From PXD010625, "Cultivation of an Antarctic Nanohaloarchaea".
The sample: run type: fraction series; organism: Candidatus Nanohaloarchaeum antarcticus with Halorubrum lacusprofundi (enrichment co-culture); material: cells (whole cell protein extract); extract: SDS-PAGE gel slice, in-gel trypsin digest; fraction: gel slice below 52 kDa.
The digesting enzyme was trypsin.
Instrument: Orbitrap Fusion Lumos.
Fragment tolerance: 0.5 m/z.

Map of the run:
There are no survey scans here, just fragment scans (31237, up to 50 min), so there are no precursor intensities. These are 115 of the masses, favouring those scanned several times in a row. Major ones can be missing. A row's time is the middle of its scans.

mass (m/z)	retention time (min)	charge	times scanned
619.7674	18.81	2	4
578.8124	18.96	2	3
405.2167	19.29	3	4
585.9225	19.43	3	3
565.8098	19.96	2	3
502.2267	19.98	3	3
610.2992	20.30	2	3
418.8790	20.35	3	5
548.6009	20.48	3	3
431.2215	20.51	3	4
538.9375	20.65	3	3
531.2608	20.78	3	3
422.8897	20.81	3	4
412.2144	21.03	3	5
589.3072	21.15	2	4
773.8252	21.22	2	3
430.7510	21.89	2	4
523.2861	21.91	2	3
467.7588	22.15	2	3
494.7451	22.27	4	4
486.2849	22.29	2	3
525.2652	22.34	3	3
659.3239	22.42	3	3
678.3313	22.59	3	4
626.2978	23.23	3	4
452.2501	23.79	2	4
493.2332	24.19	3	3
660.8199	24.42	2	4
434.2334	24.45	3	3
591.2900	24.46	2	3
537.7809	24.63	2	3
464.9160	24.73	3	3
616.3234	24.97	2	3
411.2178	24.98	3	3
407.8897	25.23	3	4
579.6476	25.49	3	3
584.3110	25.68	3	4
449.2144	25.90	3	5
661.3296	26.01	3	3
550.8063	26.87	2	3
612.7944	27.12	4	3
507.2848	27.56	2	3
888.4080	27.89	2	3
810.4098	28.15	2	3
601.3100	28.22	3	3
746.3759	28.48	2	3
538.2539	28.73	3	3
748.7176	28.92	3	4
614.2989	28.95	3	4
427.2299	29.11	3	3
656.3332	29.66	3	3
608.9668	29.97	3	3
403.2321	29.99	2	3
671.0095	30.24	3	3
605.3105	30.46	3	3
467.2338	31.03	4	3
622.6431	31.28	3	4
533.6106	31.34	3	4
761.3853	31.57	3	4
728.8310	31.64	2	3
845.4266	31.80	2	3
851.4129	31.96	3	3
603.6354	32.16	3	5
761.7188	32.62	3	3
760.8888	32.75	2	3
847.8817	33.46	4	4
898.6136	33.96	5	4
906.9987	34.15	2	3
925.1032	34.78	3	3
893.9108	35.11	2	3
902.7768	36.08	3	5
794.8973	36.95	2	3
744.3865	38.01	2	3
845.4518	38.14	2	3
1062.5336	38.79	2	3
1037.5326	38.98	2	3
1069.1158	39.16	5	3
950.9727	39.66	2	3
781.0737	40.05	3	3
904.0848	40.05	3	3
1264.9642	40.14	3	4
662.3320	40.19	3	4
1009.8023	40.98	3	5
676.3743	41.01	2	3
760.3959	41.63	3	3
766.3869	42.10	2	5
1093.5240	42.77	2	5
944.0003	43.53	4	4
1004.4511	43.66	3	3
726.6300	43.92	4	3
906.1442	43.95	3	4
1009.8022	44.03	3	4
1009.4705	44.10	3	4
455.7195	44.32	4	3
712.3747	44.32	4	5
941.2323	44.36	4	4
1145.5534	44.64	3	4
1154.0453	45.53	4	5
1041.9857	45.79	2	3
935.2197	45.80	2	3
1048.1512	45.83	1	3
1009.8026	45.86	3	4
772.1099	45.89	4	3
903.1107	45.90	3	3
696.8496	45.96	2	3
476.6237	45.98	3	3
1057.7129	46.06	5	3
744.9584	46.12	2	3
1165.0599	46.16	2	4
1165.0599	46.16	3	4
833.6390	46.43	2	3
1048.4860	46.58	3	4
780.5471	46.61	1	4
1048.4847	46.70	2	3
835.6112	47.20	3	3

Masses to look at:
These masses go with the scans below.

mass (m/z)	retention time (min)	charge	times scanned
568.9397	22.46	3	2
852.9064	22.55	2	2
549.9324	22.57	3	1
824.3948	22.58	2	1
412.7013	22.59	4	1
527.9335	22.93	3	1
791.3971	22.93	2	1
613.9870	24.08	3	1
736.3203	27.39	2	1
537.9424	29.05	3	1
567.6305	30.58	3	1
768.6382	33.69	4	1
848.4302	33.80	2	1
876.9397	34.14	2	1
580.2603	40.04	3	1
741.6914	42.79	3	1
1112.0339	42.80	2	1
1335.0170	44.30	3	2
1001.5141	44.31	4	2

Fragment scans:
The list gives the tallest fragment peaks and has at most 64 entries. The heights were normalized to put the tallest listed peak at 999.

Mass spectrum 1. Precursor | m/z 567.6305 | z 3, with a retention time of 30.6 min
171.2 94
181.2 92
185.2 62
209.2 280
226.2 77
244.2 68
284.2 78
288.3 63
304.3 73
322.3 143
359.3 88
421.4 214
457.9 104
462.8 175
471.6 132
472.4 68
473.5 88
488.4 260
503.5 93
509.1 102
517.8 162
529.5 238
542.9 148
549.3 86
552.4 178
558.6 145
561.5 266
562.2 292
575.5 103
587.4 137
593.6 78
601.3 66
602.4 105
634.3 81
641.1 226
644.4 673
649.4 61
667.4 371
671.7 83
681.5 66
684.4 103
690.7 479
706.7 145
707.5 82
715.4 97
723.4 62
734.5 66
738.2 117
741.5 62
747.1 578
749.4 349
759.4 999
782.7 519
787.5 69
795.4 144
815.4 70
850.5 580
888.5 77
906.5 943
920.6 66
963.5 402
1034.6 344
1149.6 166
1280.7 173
Likeliest peptide: HAIVMDKFDGVELAR (confident, 99%)
Identified fragments:
m/z 181.2: a2
m/z 209.2: b2
m/z 304.3: b3-18
m/z 322.3: b3
m/z 359.3: y3
m/z 421.4: b4
m/z 462.8: b8-18^2
m/z 471.6: b8^2
m/z 488.4: y4
m/z 509.1: y9-18^2
m/z 517.8: y9^2
m/z 529.5: b9^2
m/z 552.4: b5
m/z 575.5: y10^2
m/z 587.4: y5
m/z 641.1: y11^2
m/z 644.4: y6
m/z 649.4: b6-18
m/z 667.4: b6
m/z 671.7: b12^2
m/z 681.5: y12-18^2
m/z 690.7: y12^2
m/z 738.2: y13-18^2
m/z 741.5: y7-18
m/z 747.1: y13^2
m/z 759.4: y7
m/z 782.7: y14^2
m/z 795.4: b7
m/z 888.5: y8-18
m/z 906.5: y8
m/z 1034.6: y9
m/z 1149.6: y10
m/z 1280.7: y11

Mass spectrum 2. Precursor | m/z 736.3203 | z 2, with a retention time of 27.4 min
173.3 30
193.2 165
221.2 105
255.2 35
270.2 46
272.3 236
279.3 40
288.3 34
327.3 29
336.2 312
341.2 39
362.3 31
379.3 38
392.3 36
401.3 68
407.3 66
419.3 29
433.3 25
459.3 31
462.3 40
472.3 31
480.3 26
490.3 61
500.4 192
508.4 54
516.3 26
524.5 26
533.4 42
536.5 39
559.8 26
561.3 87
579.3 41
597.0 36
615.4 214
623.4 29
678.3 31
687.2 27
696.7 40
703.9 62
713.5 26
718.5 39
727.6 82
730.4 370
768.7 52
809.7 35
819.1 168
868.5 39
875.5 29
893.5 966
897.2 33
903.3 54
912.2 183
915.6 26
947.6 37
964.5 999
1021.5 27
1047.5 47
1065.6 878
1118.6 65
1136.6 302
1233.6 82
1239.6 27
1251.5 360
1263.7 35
Likeliest peptide: GYDATAYDDVEPR (confident, 99%)
Identified fragments:
m/z 193.2: a2
m/z 221.2: b2
m/z 255.2: y2-17
m/z 272.3: y2
m/z 336.2: b3
m/z 379.3: a4
m/z 401.3: y3
m/z 407.3: b4
m/z 480.3: a5
m/z 490.3: b5-18
m/z 500.4: y4
m/z 508.4: b5
m/z 533.4: y9^2
m/z 561.3: b6-18
m/z 579.3: b6
m/z 615.4: y5
m/z 713.5: y6-17
m/z 727.6: precursor-18^2
m/z 730.4: y6
m/z 875.5: y7-18
m/z 893.5: y7
m/z 947.6: y8-17
m/z 964.5: y8
m/z 1047.5: y9-18
m/z 1065.6: y9
m/z 1118.6: y10-18
m/z 1136.6: y10
m/z 1233.6: y11-18
m/z 1251.5: y11

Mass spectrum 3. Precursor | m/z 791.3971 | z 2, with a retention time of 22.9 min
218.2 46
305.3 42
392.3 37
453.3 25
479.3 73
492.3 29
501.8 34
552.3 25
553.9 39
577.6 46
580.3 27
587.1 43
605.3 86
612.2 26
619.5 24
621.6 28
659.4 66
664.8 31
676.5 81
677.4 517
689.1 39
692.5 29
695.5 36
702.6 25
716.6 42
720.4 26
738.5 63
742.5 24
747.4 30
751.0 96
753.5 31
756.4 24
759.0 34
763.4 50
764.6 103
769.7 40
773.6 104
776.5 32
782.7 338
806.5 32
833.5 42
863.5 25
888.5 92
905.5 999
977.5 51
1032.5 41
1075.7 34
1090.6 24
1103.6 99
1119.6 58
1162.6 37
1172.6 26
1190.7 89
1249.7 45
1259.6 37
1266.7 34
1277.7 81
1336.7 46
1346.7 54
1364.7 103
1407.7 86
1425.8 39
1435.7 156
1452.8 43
Likeliest peptide: RYTALANDPTSSSAK (confident, 98%)
Identified fragments:
m/z 218.2: y2
m/z 305.3: y3
m/z 392.3: y4
m/z 479.3: y5
m/z 492.3: b4
m/z 580.3: y6
m/z 605.3: b5
m/z 676.5: b6
m/z 677.4: y7
m/z 782.7: precursor-18^2
m/z 888.5: b8-17 or y9-18
m/z 905.5: b8
m/z 977.5: y10
m/z 1075.7: a10
m/z 1090.6: y11
m/z 1103.6: b10
m/z 1162.6: a11
m/z 1172.6: b11-18
m/z 1190.7: b11
m/z 1249.7: a12
m/z 1259.6: b12-18
m/z 1277.7: b12
m/z 1336.7: a13
m/z 1346.7: b13-18
m/z 1364.7: b13
m/z 1407.7: y14-18 or a14
m/z 1425.8: y14
m/z 1435.7: b14

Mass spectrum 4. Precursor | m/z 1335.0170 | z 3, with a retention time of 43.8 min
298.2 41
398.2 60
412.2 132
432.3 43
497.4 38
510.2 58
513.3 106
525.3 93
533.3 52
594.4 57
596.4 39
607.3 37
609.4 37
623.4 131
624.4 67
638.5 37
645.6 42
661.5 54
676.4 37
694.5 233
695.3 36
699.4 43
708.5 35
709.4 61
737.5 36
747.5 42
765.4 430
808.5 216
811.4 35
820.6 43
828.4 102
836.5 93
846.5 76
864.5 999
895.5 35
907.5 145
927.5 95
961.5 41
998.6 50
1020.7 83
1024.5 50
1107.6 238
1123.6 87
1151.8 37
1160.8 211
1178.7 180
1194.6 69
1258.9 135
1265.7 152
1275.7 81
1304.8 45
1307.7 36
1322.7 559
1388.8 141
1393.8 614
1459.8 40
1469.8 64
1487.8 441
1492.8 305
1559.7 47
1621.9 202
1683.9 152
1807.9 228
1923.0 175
Likeliest peptide: GVHSELAAVPAENLVPVPSNVDWEVAGSASLVFQTAWR (confident, 99%)
Identified fragments:
m/z 432.3: y3
m/z 510.2: b5
m/z 533.3: y4
m/z 623.4: b6
m/z 624.4: b6 13C
m/z 638.5: b13^2
m/z 661.5: y5
m/z 676.4: b7-18
m/z 694.5: b7
m/z 695.3: b7 13C
m/z 737.5: a8
m/z 747.5: b8-18
m/z 765.4: b8
m/z 808.5: y6
m/z 811.4: y15^2
m/z 836.5: a9
m/z 846.5: b9-18
m/z 864.5: b9
m/z 907.5: y7
m/z 961.5: b10
m/z 1020.7: y8
m/z 1107.6: y9
m/z 1160.8: y21^2
m/z 1178.7: y10
m/z 1258.9: y23^2
m/z 1265.7: y11
m/z 1275.7: b13
m/z 1304.8: y12-18
m/z 1322.7: y12
m/z 1388.8: b14
m/z 1393.8: y13
m/z 1459.8: a15
m/z 1469.8: b15-18
m/z 1487.8: b15
m/z 1492.8: y14
m/z 1621.9: y15
m/z 1683.9: b17
m/z 1807.9: y16
m/z 1923.0: y17

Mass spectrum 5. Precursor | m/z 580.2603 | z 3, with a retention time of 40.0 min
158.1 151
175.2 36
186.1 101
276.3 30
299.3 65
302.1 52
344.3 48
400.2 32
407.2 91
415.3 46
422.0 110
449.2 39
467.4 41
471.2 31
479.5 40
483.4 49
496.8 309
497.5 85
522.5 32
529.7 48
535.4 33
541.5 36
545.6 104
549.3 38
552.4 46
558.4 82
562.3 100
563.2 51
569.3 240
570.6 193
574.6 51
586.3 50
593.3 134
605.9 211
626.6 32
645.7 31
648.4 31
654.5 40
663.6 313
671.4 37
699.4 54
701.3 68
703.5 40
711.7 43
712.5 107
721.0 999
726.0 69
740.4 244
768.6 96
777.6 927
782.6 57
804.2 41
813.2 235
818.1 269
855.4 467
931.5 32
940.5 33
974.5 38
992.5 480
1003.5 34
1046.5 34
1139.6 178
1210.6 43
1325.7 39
Likeliest peptide: NALDDAFHDFWMTR (confident, 99%)
Identified fragments:
m/z 158.1: a2 or y1-17
m/z 175.2: y1
m/z 186.1: b2
m/z 276.3: y2
m/z 299.3: b3
m/z 407.2: y3
m/z 496.8: y7^2
m/z 570.6: y8^2
m/z 593.3: y4
m/z 605.9: y9^2
m/z 663.6: y10^2
m/z 721.0: y11^2
m/z 740.4: y5
m/z 768.6: y12-18^2
m/z 777.6: y12^2
m/z 813.2: y13^2
m/z 855.4: y6
m/z 974.5: y7-18
m/z 992.5: y7
m/z 1139.6: y8
m/z 1210.6: y9
m/z 1325.7: y10

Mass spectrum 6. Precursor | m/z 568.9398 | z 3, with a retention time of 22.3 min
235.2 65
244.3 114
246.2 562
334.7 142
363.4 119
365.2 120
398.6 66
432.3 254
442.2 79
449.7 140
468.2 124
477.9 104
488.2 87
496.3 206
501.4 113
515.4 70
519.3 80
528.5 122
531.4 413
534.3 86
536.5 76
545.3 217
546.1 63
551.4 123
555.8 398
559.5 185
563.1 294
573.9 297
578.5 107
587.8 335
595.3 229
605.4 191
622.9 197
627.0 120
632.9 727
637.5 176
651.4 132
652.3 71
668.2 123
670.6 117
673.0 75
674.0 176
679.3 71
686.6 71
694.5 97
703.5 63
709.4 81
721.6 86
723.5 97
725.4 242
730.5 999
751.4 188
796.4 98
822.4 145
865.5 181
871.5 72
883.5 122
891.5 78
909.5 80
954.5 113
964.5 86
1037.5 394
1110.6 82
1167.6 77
Likeliest peptide: [Carbamidomethyl]-ADDHVGVASAGHVADAR (possible, 45%); alternatively AD[Carbamidomethyl]DHVGVASAGHVADAR (unlikely, 15%); alternatively ADD[Carbamidomethyl]HVGVASAGHVADAR (unlikely, 10%)
Too few site-determining ions to place the modification firmly.
Identified fragments (first sequence):
m/z 244.3: b2
m/z 246.2: y2
m/z 334.7: y6^2
m/z 363.4: y7^2
m/z 432.3: y4
m/z 442.2: y9^2
m/z 468.2: a4
m/z 477.9: y10^2
m/z 488.2: y15^3
m/z 496.3: b4
m/z 519.3: b11^2
m/z 531.4: y5
m/z 555.8: y12^2
m/z 563.1: precursor-18^3
m/z 587.8: b12^2
m/z 595.3: b5
m/z 605.4: y13^2
m/z 637.5: b13^2
m/z 652.3: b6
m/z 668.2: y6
m/z 673.0: b14^2
m/z 674.0: y14^2
m/z 721.6: b15-18^2
m/z 725.4: y7
m/z 730.5: b15^2
m/z 751.4: b7
m/z 796.4: y8
m/z 822.4: b8
m/z 865.5: y9-18
m/z 883.5: y9
m/z 891.5: b9-18
m/z 909.5: b9
m/z 954.5: y10
m/z 1037.5: b11
m/z 1110.6: y12

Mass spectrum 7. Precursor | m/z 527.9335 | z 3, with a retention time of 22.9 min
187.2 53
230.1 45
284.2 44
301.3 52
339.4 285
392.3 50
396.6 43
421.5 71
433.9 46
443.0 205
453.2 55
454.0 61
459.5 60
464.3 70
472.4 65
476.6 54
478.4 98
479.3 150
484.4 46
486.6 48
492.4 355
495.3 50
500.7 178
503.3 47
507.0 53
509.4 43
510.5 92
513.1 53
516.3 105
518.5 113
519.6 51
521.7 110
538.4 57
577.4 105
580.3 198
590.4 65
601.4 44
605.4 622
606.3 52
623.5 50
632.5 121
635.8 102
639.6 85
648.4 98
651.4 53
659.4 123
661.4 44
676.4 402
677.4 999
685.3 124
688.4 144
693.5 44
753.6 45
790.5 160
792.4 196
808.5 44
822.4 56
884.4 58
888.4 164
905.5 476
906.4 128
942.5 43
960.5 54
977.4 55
Same neutral mass as scan 3, at another charge and at about the same time. Recurring here: that scan's b5, b6, b8, y4, y5, y6, y7 and y10.
Likeliest peptide: RYTALANDPTSSSAK (confident, 99%)
Identified fragments:
m/z 339.4: y7^2
m/z 392.3: y4
m/z 453.2: b8^2
m/z 464.3: a4
m/z 479.3: y5
m/z 492.4: b4
m/z 577.4: a5
m/z 580.3: y6
m/z 605.4: b5
m/z 606.3: b5 13C
m/z 639.6: b12^2
m/z 648.4: a6
m/z 659.4: b6-17 or y7-18
m/z 676.4: b6
m/z 677.4: y7
m/z 790.5: b7
m/z 792.4: y8
m/z 888.4: y9-18 or b8-17
m/z 905.5: b8
m/z 960.5: y10-17
m/z 977.4: y10

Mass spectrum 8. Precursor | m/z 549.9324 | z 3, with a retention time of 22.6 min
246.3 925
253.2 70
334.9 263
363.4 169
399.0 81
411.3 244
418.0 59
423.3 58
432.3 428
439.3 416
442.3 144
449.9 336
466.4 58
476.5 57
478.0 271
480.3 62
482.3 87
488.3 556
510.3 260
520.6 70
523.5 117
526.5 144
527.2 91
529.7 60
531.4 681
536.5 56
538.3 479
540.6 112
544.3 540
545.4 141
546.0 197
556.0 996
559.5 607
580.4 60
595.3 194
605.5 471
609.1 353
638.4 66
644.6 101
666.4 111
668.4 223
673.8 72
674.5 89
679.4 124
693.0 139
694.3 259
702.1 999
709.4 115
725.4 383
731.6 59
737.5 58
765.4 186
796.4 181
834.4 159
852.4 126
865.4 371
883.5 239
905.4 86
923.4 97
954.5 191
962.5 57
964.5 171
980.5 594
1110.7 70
Likeliest peptide: ADDHVGVASAGHVADAR (confident, 99%)
Identified fragments:
m/z 246.3: y2
m/z 334.9: y6^2
m/z 363.4: y7^2
m/z 399.0: y8^2
m/z 432.3: y4
m/z 439.3: b4
m/z 442.3: y9^2
m/z 449.9: y14^3
m/z 478.0: y10^2
m/z 488.3: y15^3
m/z 526.5: y16^3
m/z 531.4: y5
m/z 538.3: b5
m/z 544.3: precursor-18^3
m/z 556.0: y12^2
m/z 559.5: b12^2
m/z 595.3: b6
m/z 605.5: y13^2
m/z 609.1: b13^2
m/z 644.6: b14^2
m/z 666.4: a7
m/z 668.4: y6
m/z 673.8: y14^2
m/z 693.0: b15-18^2
m/z 694.3: b7
m/z 702.1: b15^2
m/z 725.4: y7
m/z 731.6: y15^2
m/z 737.5: b16^2
m/z 765.4: b8
m/z 796.4: y8
m/z 834.4: b9-18
m/z 852.4: b9
m/z 883.5: y9
m/z 905.4: b10-18
m/z 923.4: b10
m/z 954.5: y10
m/z 962.5: b11-18
m/z 980.5: b11
m/z 1110.7: y12

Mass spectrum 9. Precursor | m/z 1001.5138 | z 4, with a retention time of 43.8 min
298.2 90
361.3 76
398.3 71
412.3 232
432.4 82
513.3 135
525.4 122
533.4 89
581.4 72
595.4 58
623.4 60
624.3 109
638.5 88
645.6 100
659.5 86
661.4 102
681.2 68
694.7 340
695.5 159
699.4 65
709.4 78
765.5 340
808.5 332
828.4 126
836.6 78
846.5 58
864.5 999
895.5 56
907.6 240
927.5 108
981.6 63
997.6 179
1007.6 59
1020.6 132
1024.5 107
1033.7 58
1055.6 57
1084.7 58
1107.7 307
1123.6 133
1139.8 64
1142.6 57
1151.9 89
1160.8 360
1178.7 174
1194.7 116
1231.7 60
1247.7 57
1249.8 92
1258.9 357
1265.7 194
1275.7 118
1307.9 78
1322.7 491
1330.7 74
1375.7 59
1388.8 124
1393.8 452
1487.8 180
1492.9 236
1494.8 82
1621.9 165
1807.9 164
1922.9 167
Same neutral mass as scan 4, at another charge and at about the same time. Shared peaks include scan 4's y12, y13, y14, y15, y16, y17, y21^2 and y23^2.
Likeliest peptide: GVHSELAAVPAENLVPVPSNVDWEVAGSASLVFQTAWR (confident, 99%)
Identified fragments:
m/z 361.3: y2
m/z 432.4: y3
m/z 533.4: y4
m/z 581.4: b12^2
m/z 595.4: a6
m/z 623.4: b6
m/z 638.5: b13^2
m/z 661.4: y5
m/z 694.7: b14^2 or b21^3
m/z 765.5: b8
m/z 808.5: y6
m/z 836.6: a9
m/z 846.5: b9-18
m/z 864.5: b9
m/z 907.6: y7
m/z 1020.6: y8
m/z 1107.7: y9
m/z 1160.8: y21^2
m/z 1178.7: y10
m/z 1249.8: y23-18^2
m/z 1258.9: y23^2
m/z 1265.7: y11
m/z 1275.7: b13
m/z 1322.7: y12
m/z 1375.7: y13-18
m/z 1388.8: b14
m/z 1393.8: y13
m/z 1487.8: b15
m/z 1492.9: y14
m/z 1621.9: y15
m/z 1807.9: y16
m/z 1922.9: y17

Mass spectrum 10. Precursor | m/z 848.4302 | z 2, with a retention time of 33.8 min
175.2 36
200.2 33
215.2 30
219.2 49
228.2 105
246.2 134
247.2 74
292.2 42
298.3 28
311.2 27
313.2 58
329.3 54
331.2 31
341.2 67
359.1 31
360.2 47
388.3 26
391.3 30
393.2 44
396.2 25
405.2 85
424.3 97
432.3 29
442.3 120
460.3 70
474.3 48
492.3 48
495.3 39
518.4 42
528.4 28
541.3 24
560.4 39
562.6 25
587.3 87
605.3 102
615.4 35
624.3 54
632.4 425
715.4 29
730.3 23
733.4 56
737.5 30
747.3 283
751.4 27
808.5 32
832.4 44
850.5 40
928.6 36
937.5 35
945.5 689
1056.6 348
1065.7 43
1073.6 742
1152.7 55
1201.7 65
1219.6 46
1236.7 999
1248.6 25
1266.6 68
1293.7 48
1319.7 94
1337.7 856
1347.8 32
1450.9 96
Likeliest peptide: SGTLTYQVVDNLTER (confident, 99%)
Identified fragments:
m/z 175.2: y1
m/z 228.2: b3-18
m/z 246.2: b3
m/z 331.2: a4
m/z 341.2: b4-18
m/z 359.1: b4
m/z 388.3: y3-17
m/z 405.2: y3
m/z 432.3: a5
m/z 442.3: b5-18
m/z 460.3: b5
m/z 518.4: y4
m/z 605.3: b6-18
m/z 615.4: y5-17
m/z 632.4: y5
m/z 730.3: y6-17
m/z 733.4: b7-18
m/z 747.3: y6
m/z 751.4: b7
m/z 832.4: b8-18
m/z 850.5: b8
m/z 928.6: y8-17
m/z 945.5: y8
m/z 1056.6: y9-17
m/z 1073.6: y9
m/z 1219.6: y10-17
m/z 1236.7: y10
m/z 1319.7: y11-18
m/z 1337.7: y11
m/z 1450.9: y12

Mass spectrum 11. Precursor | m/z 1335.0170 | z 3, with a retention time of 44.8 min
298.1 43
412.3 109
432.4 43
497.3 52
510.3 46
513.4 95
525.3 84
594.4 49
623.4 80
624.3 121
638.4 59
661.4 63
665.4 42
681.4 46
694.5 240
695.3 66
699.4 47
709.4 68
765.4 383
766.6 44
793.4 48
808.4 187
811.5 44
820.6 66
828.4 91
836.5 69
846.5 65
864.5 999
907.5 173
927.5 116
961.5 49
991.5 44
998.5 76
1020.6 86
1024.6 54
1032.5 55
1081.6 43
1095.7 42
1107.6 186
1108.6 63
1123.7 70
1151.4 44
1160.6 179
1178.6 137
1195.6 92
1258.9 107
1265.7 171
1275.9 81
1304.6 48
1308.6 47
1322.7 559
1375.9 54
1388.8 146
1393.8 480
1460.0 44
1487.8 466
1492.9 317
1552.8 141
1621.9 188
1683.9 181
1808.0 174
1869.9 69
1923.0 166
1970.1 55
Same precursor as scan 4. Recurring here: scan 4's y12, y13, y14, y15, y15^2, y16, y17 and y23^2.
Likeliest peptide: GVHSELAAVPAENLVPVPSNVDWEVAGSASLVFQTAWR (confident, 99%)
Identified fragments:
m/z 432.4: y3
m/z 510.3: b5
m/z 623.4: b6
m/z 638.4: b13^2
m/z 661.4: y5
m/z 694.5: b7
m/z 695.3: b7 13C
m/z 765.4: b8
m/z 766.6: b8 13C
m/z 808.4: y6
m/z 811.5: y15^2
m/z 836.5: a9
m/z 846.5: b9-18
m/z 864.5: b9
m/z 907.5: y7
m/z 961.5: b10
m/z 991.5: b20^2
m/z 1020.6: y8
m/z 1032.5: b11
m/z 1107.6: y9
m/z 1108.6: y9 13C
m/z 1160.6: y21^2 or y10-18
m/z 1178.6: y10
m/z 1258.9: y23^2
m/z 1265.7: y11
m/z 1275.9: b13
m/z 1304.6: y12-18
m/z 1322.7: y12
m/z 1388.8: b14
m/z 1393.8: y13
m/z 1487.8: b15
m/z 1492.9: y14
m/z 1621.9: y15
m/z 1683.9: b17
m/z 1808.0: y16
m/z 1923.0: y17

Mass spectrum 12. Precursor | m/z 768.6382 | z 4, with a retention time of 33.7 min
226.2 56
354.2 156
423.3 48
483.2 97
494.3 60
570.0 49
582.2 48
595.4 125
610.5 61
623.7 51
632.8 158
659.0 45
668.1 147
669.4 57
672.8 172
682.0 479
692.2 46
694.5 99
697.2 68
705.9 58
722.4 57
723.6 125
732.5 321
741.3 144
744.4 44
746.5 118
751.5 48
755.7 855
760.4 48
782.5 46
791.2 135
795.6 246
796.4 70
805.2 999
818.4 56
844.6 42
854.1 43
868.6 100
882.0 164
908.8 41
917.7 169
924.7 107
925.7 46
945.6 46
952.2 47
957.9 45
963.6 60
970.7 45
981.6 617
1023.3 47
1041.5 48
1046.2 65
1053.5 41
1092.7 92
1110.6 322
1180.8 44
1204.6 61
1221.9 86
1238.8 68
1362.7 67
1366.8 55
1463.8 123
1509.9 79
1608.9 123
Likeliest peptide: KGDGVAERGEYTVFVPGAQEGETVTAYIK (confident, 99%)
Identified fragments:
m/z 423.3: y3
m/z 494.3: y4
m/z 595.4: y5
m/z 632.8: b12^2
m/z 682.0: b13^2
m/z 694.5: y6
m/z 723.6: y14-18^2
m/z 732.5: y14^2
m/z 746.5: b14-18^2
m/z 755.7: b14^2
m/z 795.6: y7
m/z 805.2: b15^2
m/z 844.6: b16-18^2
m/z 882.0: b17^2
m/z 917.7: b18^2
m/z 924.7: y8 or y26^3
m/z 963.6: y9-18
m/z 981.6: y9
m/z 1046.2: b20^2
m/z 1092.7: y10-18 or y20-18^2
m/z 1110.6: y10
m/z 1180.8: b23-18^2
m/z 1238.8: y11
m/z 1362.7: b13
m/z 1366.8: y13
m/z 1463.8: y14
m/z 1509.9: b14
m/z 1608.9: b15

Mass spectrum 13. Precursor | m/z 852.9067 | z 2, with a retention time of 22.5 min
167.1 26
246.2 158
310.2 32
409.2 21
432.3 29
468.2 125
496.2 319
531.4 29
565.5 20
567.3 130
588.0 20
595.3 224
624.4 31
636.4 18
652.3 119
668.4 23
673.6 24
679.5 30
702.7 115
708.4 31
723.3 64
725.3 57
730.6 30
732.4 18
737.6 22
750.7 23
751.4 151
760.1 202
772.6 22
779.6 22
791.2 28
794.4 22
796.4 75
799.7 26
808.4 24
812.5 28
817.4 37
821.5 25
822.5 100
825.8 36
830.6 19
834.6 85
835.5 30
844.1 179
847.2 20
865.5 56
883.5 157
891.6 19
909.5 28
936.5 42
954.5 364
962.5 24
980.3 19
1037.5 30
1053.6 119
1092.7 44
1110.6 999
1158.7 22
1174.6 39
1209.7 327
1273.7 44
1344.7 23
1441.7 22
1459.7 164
Likeliest peptide: no peptide assigned

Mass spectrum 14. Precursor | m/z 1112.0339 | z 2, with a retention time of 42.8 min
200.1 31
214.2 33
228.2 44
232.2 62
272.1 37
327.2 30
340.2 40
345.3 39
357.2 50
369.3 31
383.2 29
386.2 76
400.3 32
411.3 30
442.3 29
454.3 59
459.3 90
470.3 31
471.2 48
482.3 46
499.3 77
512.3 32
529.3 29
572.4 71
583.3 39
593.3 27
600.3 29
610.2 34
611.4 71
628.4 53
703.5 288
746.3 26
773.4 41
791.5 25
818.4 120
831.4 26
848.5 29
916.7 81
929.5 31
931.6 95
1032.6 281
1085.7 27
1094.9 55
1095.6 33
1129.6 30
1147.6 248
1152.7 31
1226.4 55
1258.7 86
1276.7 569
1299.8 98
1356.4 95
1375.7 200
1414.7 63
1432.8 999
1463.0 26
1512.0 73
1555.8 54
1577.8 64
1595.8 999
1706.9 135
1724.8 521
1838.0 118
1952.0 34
Likeliest peptide: GDVNLEYGVEDTLDMLNIGR (confident, 99%)
Identified fragments:
m/z 214.2: y2-18
m/z 232.2: y2
m/z 272.1: b3
m/z 327.2: y3-18
m/z 345.3: y3
m/z 369.3: b4-17
m/z 386.2: b4
m/z 442.3: y4-17
m/z 459.3: y4
m/z 471.2: a5
m/z 482.3: b5-17
m/z 499.3: b5
m/z 572.4: y5
m/z 600.3: a6
m/z 610.2: b6-18
m/z 611.4: b6-17
m/z 628.4: b6
m/z 703.5: y6
m/z 773.4: b7-18
m/z 791.5: b7
m/z 818.4: y7
m/z 831.4: b8-17
m/z 848.5: b8
m/z 929.5: b9-18
m/z 931.6: y8
m/z 1032.6: y9
m/z 1129.6: y10-18
m/z 1147.6: y10
m/z 1258.7: y11-18
m/z 1276.7: y11
m/z 1375.7: y12
m/z 1414.7: y13-18
m/z 1432.8: y13
m/z 1577.8: y14-18
m/z 1595.8: y14
m/z 1706.9: y15-18
m/z 1724.8: y15
m/z 1838.0: y16
m/z 1952.0: y17

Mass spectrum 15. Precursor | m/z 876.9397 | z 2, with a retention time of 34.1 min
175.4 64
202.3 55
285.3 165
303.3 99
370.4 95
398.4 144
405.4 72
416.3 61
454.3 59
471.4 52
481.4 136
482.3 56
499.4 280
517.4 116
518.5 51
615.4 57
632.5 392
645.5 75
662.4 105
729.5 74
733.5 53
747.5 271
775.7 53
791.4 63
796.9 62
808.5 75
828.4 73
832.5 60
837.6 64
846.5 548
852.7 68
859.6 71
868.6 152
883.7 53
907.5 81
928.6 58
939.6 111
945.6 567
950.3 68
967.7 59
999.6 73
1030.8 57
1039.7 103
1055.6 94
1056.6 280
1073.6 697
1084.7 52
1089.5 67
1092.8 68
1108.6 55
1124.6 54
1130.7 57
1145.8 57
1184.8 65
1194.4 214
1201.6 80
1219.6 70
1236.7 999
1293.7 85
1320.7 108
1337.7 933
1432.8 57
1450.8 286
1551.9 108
Compared with scan 10, the neutral mass is about 57.02 Da heavier. Recurring here: that scan's y3, y5, y6, y8, y9, y10, y11 and y12. Shifted by that mass: that scan's b3 to 303.3, b4 to 416.3, b5 to 517.4, b7 to 808.5, b8 to 907.5.
Likeliest peptide: [Carbamidomethyl]-SGTLTYQVVDNLTER (possible, 55%)
Identified fragments:
m/z 175.4: y1
m/z 285.3: b3-18
m/z 303.3: b3
m/z 398.4: b4-18
m/z 405.4: y3
m/z 416.3: b4
m/z 499.4: b5-18
m/z 517.4: b5
m/z 615.4: y5-17
m/z 632.5: y5
m/z 662.4: b6-18
m/z 729.5: y6-18
m/z 747.5: y6
m/z 791.4: b7-17
m/z 808.5: b7
m/z 828.4: y7-18
m/z 846.5: y7
m/z 907.5: b8
m/z 928.6: y8-17
m/z 945.6: y8
m/z 1055.6: y9-18
m/z 1056.6: y9-17
m/z 1073.6: y9
m/z 1219.6: y10-17
m/z 1236.7: y10
m/z 1320.7: y11-17
m/z 1337.7: y11
m/z 1450.8: y12
m/z 1551.9: y13

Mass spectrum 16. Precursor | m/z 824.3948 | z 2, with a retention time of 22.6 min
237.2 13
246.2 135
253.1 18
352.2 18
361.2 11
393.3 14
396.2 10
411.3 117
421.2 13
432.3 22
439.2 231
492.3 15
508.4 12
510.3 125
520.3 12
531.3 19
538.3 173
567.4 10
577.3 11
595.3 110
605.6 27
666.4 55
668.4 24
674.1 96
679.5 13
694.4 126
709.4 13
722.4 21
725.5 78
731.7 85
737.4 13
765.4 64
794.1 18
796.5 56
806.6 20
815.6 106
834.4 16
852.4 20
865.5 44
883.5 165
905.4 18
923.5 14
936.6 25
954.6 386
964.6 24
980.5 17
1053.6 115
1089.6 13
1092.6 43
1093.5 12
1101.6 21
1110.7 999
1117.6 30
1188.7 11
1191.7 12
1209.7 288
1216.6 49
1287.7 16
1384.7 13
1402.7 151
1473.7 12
The same neutral mass as scan 8, in a different charge state and at about the same time. The peaks in common include that scan's y7, y8, y9, y10, y12, y13^2, y14^2 and y15^2.
Likeliest peptide: ADDHVGVASAGHVADAR (confident, 99%)
Identified fragments:
m/z 246.2: y2
m/z 411.3: a4
m/z 432.3: y4
m/z 439.2: b4
m/z 510.3: a5
m/z 531.3: y5
m/z 538.3: b5
m/z 595.3: b6
m/z 605.6: y13^2
m/z 666.4: a7
m/z 668.4: y6
m/z 674.1: y14^2
m/z 694.4: b7
m/z 722.4: y15-18^2
m/z 725.5: y7
m/z 731.7: y15^2
m/z 765.4: b8
m/z 796.5: y8
m/z 815.6: precursor-18^2
m/z 834.4: b9-18
m/z 852.4: b9
m/z 865.5: y9-18
m/z 883.5: y9
m/z 923.5: b10
m/z 936.6: y10-18
m/z 954.6: y10
m/z 980.5: b11
m/z 1053.6: y11
m/z 1092.6: y12-18
m/z 1110.7: y12
m/z 1117.6: b12
m/z 1209.7: y13
m/z 1216.6: b13
m/z 1287.7: b14
m/z 1384.7: b15-18
m/z 1402.7: b15
m/z 1473.7: b16

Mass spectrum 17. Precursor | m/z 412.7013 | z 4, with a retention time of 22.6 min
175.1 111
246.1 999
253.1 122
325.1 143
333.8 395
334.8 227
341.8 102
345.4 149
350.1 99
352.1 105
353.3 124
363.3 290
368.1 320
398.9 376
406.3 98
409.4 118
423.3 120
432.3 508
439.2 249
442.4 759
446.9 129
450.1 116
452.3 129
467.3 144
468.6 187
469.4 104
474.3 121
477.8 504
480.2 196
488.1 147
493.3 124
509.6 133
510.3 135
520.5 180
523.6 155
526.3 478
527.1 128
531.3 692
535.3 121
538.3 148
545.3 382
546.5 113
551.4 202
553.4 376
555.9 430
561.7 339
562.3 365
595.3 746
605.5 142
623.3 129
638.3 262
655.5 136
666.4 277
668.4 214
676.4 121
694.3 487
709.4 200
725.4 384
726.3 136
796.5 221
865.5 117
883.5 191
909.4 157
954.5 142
Same neutral mass as scan 8, at another charge and at about the same time. Shared peaks include scan 8's y8^2, y9, y9^2, y10, y10^2, y12^2, y13^2 and y16^3.
Likeliest peptide: ADDHVGVASAGHVADAR (confident, 99%)
Identified fragments:
m/z 175.1: y1
m/z 246.1: y2
m/z 363.3: y7^2
m/z 398.9: y8^2
m/z 432.3: y4
m/z 439.2: b4
m/z 442.4: y9^2
m/z 477.8: y10^2
m/z 510.3: a5
m/z 526.3: y16^3
m/z 531.3: y5
m/z 538.3: b5
m/z 555.9: y12^2
m/z 595.3: b6
m/z 605.5: y13^2
m/z 666.4: a7
m/z 668.4: y6
m/z 676.4: b7-18
m/z 694.3: b7
m/z 725.4: y7
m/z 726.3: y7 13C
m/z 796.5: y8
m/z 883.5: y9
m/z 954.5: y10

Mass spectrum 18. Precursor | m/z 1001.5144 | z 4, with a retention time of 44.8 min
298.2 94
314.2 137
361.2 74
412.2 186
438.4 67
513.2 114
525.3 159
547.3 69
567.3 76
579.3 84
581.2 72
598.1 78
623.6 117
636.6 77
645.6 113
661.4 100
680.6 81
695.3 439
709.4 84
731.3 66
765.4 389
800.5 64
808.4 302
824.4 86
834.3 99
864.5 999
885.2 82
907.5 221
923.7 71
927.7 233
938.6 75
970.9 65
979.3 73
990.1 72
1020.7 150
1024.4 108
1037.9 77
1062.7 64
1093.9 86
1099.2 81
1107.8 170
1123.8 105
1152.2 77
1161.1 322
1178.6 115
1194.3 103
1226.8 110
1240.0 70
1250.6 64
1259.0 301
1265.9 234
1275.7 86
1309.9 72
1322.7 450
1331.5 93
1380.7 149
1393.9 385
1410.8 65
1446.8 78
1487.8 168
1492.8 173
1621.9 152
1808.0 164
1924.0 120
The same neutral mass as scan 4, at another charge. The peaks in common include scan 4's y10, y11, y12, y13, y14, y15, y16 and y23^2.
Likeliest peptide: GVHSELAAVPAENLVPVPSNVDWEVAGSASLVFQTAWR (confident, 99%)
Identified fragments:
m/z 361.2: y2
m/z 661.4: y5
m/z 695.3: b14^2
m/z 765.4: b8
m/z 808.4: y6
m/z 864.5: b9
m/z 907.5: y7
m/z 1020.7: y8
m/z 1107.8: y9
m/z 1178.6: y10
m/z 1259.0: y23^2
m/z 1265.9: y11
m/z 1275.7: b13
m/z 1322.7: y12
m/z 1393.9: y13
m/z 1487.8: b15
m/z 1492.8: y14
m/z 1621.9: y15
m/z 1808.0: y16
m/z 1924.0: y36^2

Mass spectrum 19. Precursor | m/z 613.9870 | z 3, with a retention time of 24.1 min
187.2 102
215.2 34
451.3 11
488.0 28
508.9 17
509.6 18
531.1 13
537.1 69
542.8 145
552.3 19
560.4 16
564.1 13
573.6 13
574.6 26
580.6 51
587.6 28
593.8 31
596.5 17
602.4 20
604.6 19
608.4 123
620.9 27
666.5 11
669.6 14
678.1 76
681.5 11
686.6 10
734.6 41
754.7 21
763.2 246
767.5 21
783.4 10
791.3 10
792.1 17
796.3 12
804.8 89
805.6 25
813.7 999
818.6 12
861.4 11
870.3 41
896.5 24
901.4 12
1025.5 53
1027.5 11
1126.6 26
Likeliest peptide: TLTGLNHEEREKWAR (confident, 99%)
Identified fragments:
m/z 187.2: a2 or b4^2
m/z 215.2: b2
m/z 488.0: y7^2
m/z 542.8: y13^3
m/z 580.6: y14^3
m/z 608.4: precursor-18^3
m/z 620.9: y9^2
m/z 678.1: y10^2
m/z 734.6: y11^2
m/z 763.2: y12^2
m/z 804.8: y13-18^2 or y13-17^2
m/z 813.7: y13^2
m/z 870.3: y14^2

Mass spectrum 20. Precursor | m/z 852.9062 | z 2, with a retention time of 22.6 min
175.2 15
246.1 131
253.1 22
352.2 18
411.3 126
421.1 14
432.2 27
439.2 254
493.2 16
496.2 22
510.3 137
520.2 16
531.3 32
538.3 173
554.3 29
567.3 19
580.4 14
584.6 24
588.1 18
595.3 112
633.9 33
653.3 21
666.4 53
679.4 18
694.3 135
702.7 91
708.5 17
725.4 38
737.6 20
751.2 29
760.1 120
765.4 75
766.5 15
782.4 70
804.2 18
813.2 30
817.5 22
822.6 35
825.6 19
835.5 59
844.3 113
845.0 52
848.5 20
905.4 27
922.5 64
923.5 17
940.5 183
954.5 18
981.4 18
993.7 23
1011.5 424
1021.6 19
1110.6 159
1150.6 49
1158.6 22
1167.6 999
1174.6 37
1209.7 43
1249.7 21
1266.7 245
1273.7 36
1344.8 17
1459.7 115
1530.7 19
Compared with scan 17, the neutral mass is about 57.02 Da heavier. Recurring here: scan 17's b4, b5, b6, b7, y1, y2, y4 and y5. Moved by the same mass, divided by the ion's charge: scan 17's y6 to 725.4, y7 to 782.4, y9 to 940.5, y10 to 1011.5, y12^2 to 584.6.
Likeliest peptide: ADDHVGVASAGH[Carbamidomethyl]VADAR (probable, 90%)
Identified fragments:
m/z 175.2: y1
m/z 246.1: y2
m/z 411.3: a4
m/z 421.1: b4-18
m/z 432.2: y4
m/z 439.2: b4
m/z 510.3: a5
m/z 520.2: b5-18
m/z 531.3: y5
m/z 538.3: b5
m/z 584.6: y12^2
m/z 595.3: b6
m/z 633.9: y13^2
m/z 666.4: a7
m/z 694.3: b7
m/z 702.7: y14^2
m/z 725.4: y6
m/z 760.1: y15^2
m/z 782.4: y7
m/z 817.5: y16^2
m/z 835.5: y8-18
m/z 844.3: precursor-18^2
m/z 905.4: b10-18
m/z 922.5: y9-18
m/z 940.5: y9
m/z 1011.5: y10
m/z 1110.6: y11
m/z 1150.6: y12-17
m/z 1167.6: y12
m/z 1174.6: b12
m/z 1249.7: y13-17
m/z 1266.7: y13
m/z 1273.7: b13
m/z 1459.7: b15
m/z 1530.7: b16

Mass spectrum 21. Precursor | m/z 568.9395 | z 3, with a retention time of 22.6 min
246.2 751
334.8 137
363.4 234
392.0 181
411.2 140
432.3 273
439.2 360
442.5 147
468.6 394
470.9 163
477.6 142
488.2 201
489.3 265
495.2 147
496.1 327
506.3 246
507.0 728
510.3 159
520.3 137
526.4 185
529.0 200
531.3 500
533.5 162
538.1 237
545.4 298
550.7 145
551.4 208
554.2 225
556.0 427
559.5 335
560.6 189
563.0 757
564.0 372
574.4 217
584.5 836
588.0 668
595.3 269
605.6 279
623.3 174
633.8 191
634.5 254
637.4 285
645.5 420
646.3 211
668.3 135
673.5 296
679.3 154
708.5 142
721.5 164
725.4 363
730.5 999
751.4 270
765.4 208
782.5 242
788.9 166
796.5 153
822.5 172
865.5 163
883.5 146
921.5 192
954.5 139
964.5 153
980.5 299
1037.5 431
Likeliest peptide: [Carbamidomethyl]-ADDHVGVASAGHVADAR (possible, 45%); alternatively ADDH[Carbamidomethyl]VGVASAGHVADAR (unlikely, 5%); alternatively AD[Carbamidomethyl]DHVGVASAGHVADAR (unlikely, 5%); alternatively ADD[Carbamidomethyl]HVGVASAGHVADAR (unlikely, 5%)
Too few site-determining ions to place the modification firmly.
Identified fragments (first sequence):
m/z 246.2: y2
m/z 334.8: y6^2
m/z 363.4: y7^2
m/z 432.3: y4
m/z 442.5: y9^2
m/z 496.1: b4
m/z 531.3: y5
m/z 556.0: y12^2
m/z 563.0: precursor-18^3
m/z 588.0: b12^2
m/z 595.3: b5
m/z 605.6: y13^2
m/z 637.4: b13^2
m/z 668.3: y6
m/z 721.5: b15-18^2
m/z 725.4: y7
m/z 730.5: b15^2
m/z 751.4: b7
m/z 788.9: y16^2
m/z 796.5: y8
m/z 822.5: b8
m/z 883.5: y9
m/z 954.5: y10
m/z 980.5: b10
m/z 1037.5: b11

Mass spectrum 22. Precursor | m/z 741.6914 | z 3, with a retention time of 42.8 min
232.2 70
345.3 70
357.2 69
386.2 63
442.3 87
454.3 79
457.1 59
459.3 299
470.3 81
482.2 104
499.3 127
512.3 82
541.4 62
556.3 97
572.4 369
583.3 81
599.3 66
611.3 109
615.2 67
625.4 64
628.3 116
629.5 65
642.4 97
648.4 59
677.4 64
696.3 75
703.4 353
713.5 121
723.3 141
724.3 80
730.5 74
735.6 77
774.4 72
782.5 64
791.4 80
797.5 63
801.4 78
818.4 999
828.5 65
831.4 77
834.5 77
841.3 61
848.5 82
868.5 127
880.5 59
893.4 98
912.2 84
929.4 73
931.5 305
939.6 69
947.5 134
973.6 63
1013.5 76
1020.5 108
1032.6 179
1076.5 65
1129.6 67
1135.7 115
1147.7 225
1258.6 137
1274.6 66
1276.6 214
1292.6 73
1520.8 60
Same neutral mass as scan 14, in a different charge state and at about the same time. Recurring here: scan 14's y4, y5, y6, y7, y8, y9, y10 and y11.
Likeliest peptide: GDVNLEYGVEDTLDMLNIGR (confident, 99%)
Identified fragments:
m/z 232.2: y2
m/z 345.3: y3
m/z 386.2: b4
m/z 442.3: y4-17
m/z 459.3: y4
m/z 482.2: b5-17
m/z 499.3: b5
m/z 572.4: y5
m/z 611.3: b6-17
m/z 628.3: b6
m/z 703.4: y6
m/z 774.4: b7-17
m/z 791.4: b7
m/z 801.4: y7-17
m/z 818.4: y7
m/z 831.4: b8-17
m/z 848.5: b8
m/z 929.4: b9-18
m/z 931.5: y8
m/z 947.5: b9
m/z 1032.6: y9
m/z 1076.5: b10
m/z 1129.6: y10-18
m/z 1147.7: y10
m/z 1258.6: y11-18
m/z 1274.6: b12-18
m/z 1276.6: y11
m/z 1292.6: b12
m/z 1520.8: b14

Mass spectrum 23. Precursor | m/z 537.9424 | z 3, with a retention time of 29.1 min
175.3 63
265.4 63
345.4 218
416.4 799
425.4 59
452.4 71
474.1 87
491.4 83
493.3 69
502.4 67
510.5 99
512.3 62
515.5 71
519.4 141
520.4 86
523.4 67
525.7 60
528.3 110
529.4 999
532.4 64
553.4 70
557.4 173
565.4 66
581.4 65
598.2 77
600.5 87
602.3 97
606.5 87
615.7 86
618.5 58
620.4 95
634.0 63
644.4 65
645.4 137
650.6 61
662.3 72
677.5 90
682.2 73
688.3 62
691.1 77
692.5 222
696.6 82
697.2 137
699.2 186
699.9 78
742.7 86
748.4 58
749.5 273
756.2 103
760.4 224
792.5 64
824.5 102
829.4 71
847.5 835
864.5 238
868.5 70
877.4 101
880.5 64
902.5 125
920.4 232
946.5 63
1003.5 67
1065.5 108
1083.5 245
Likeliest peptide: TNKFEQDGYLAAVR (confident, 99%)
Identified fragments:
m/z 175.3: y1
m/z 345.4: y3
m/z 416.4: y4
m/z 491.4: b4
m/z 529.4: y5
m/z 602.3: b5-18
m/z 620.4: b5
m/z 692.5: y6
m/z 699.2: y12^2
m/z 748.4: b6
m/z 749.5: y7
m/z 756.2: y13^2
m/z 847.5: y8-17
m/z 864.5: y8
m/z 902.5: b8-18
m/z 920.4: b8
m/z 1065.5: b9-18
m/z 1083.5: b9

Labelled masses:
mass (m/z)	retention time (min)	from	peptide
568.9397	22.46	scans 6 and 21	[Carbamidomethyl]-ADDHVGVASAGHVADAR (only a guess)
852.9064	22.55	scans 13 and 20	ADDHVGVASAGH[Carbamidomethyl]VADAR
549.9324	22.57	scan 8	ADDHVGVASAGHVADAR
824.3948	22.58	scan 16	ADDHVGVASAGHVADAR
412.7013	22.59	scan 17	ADDHVGVASAGHVADAR
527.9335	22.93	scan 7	RYTALANDPTSSSAK
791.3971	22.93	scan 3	RYTALANDPTSSSAK
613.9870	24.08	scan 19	TLTGLNHEEREKWAR
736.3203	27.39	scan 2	GYDATAYDDVEPR
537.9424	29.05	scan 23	TNKFEQDGYLAAVR
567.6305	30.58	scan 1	HAIVMDKFDGVELAR
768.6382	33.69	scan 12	KGDGVAERGEYTVFVPGAQEGETVTAYIK
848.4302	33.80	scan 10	SGTLTYQVVDNLTER
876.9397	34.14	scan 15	[Carbamidomethyl]-SGTLTYQVVDNLTER (uncertain)
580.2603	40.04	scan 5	NALDDAFHDFWMTR
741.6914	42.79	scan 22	GDVNLEYGVEDTLDMLNIGR
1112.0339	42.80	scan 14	GDVNLEYGVEDTLDMLNIGR
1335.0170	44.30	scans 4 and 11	GVHSELAAVPAENLVPVPSNVDWEVAGSASLVFQTAWR
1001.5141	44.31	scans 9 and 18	GVHSELAAVPAENLVPVPSNVDWEVAGSASLVFQTAWR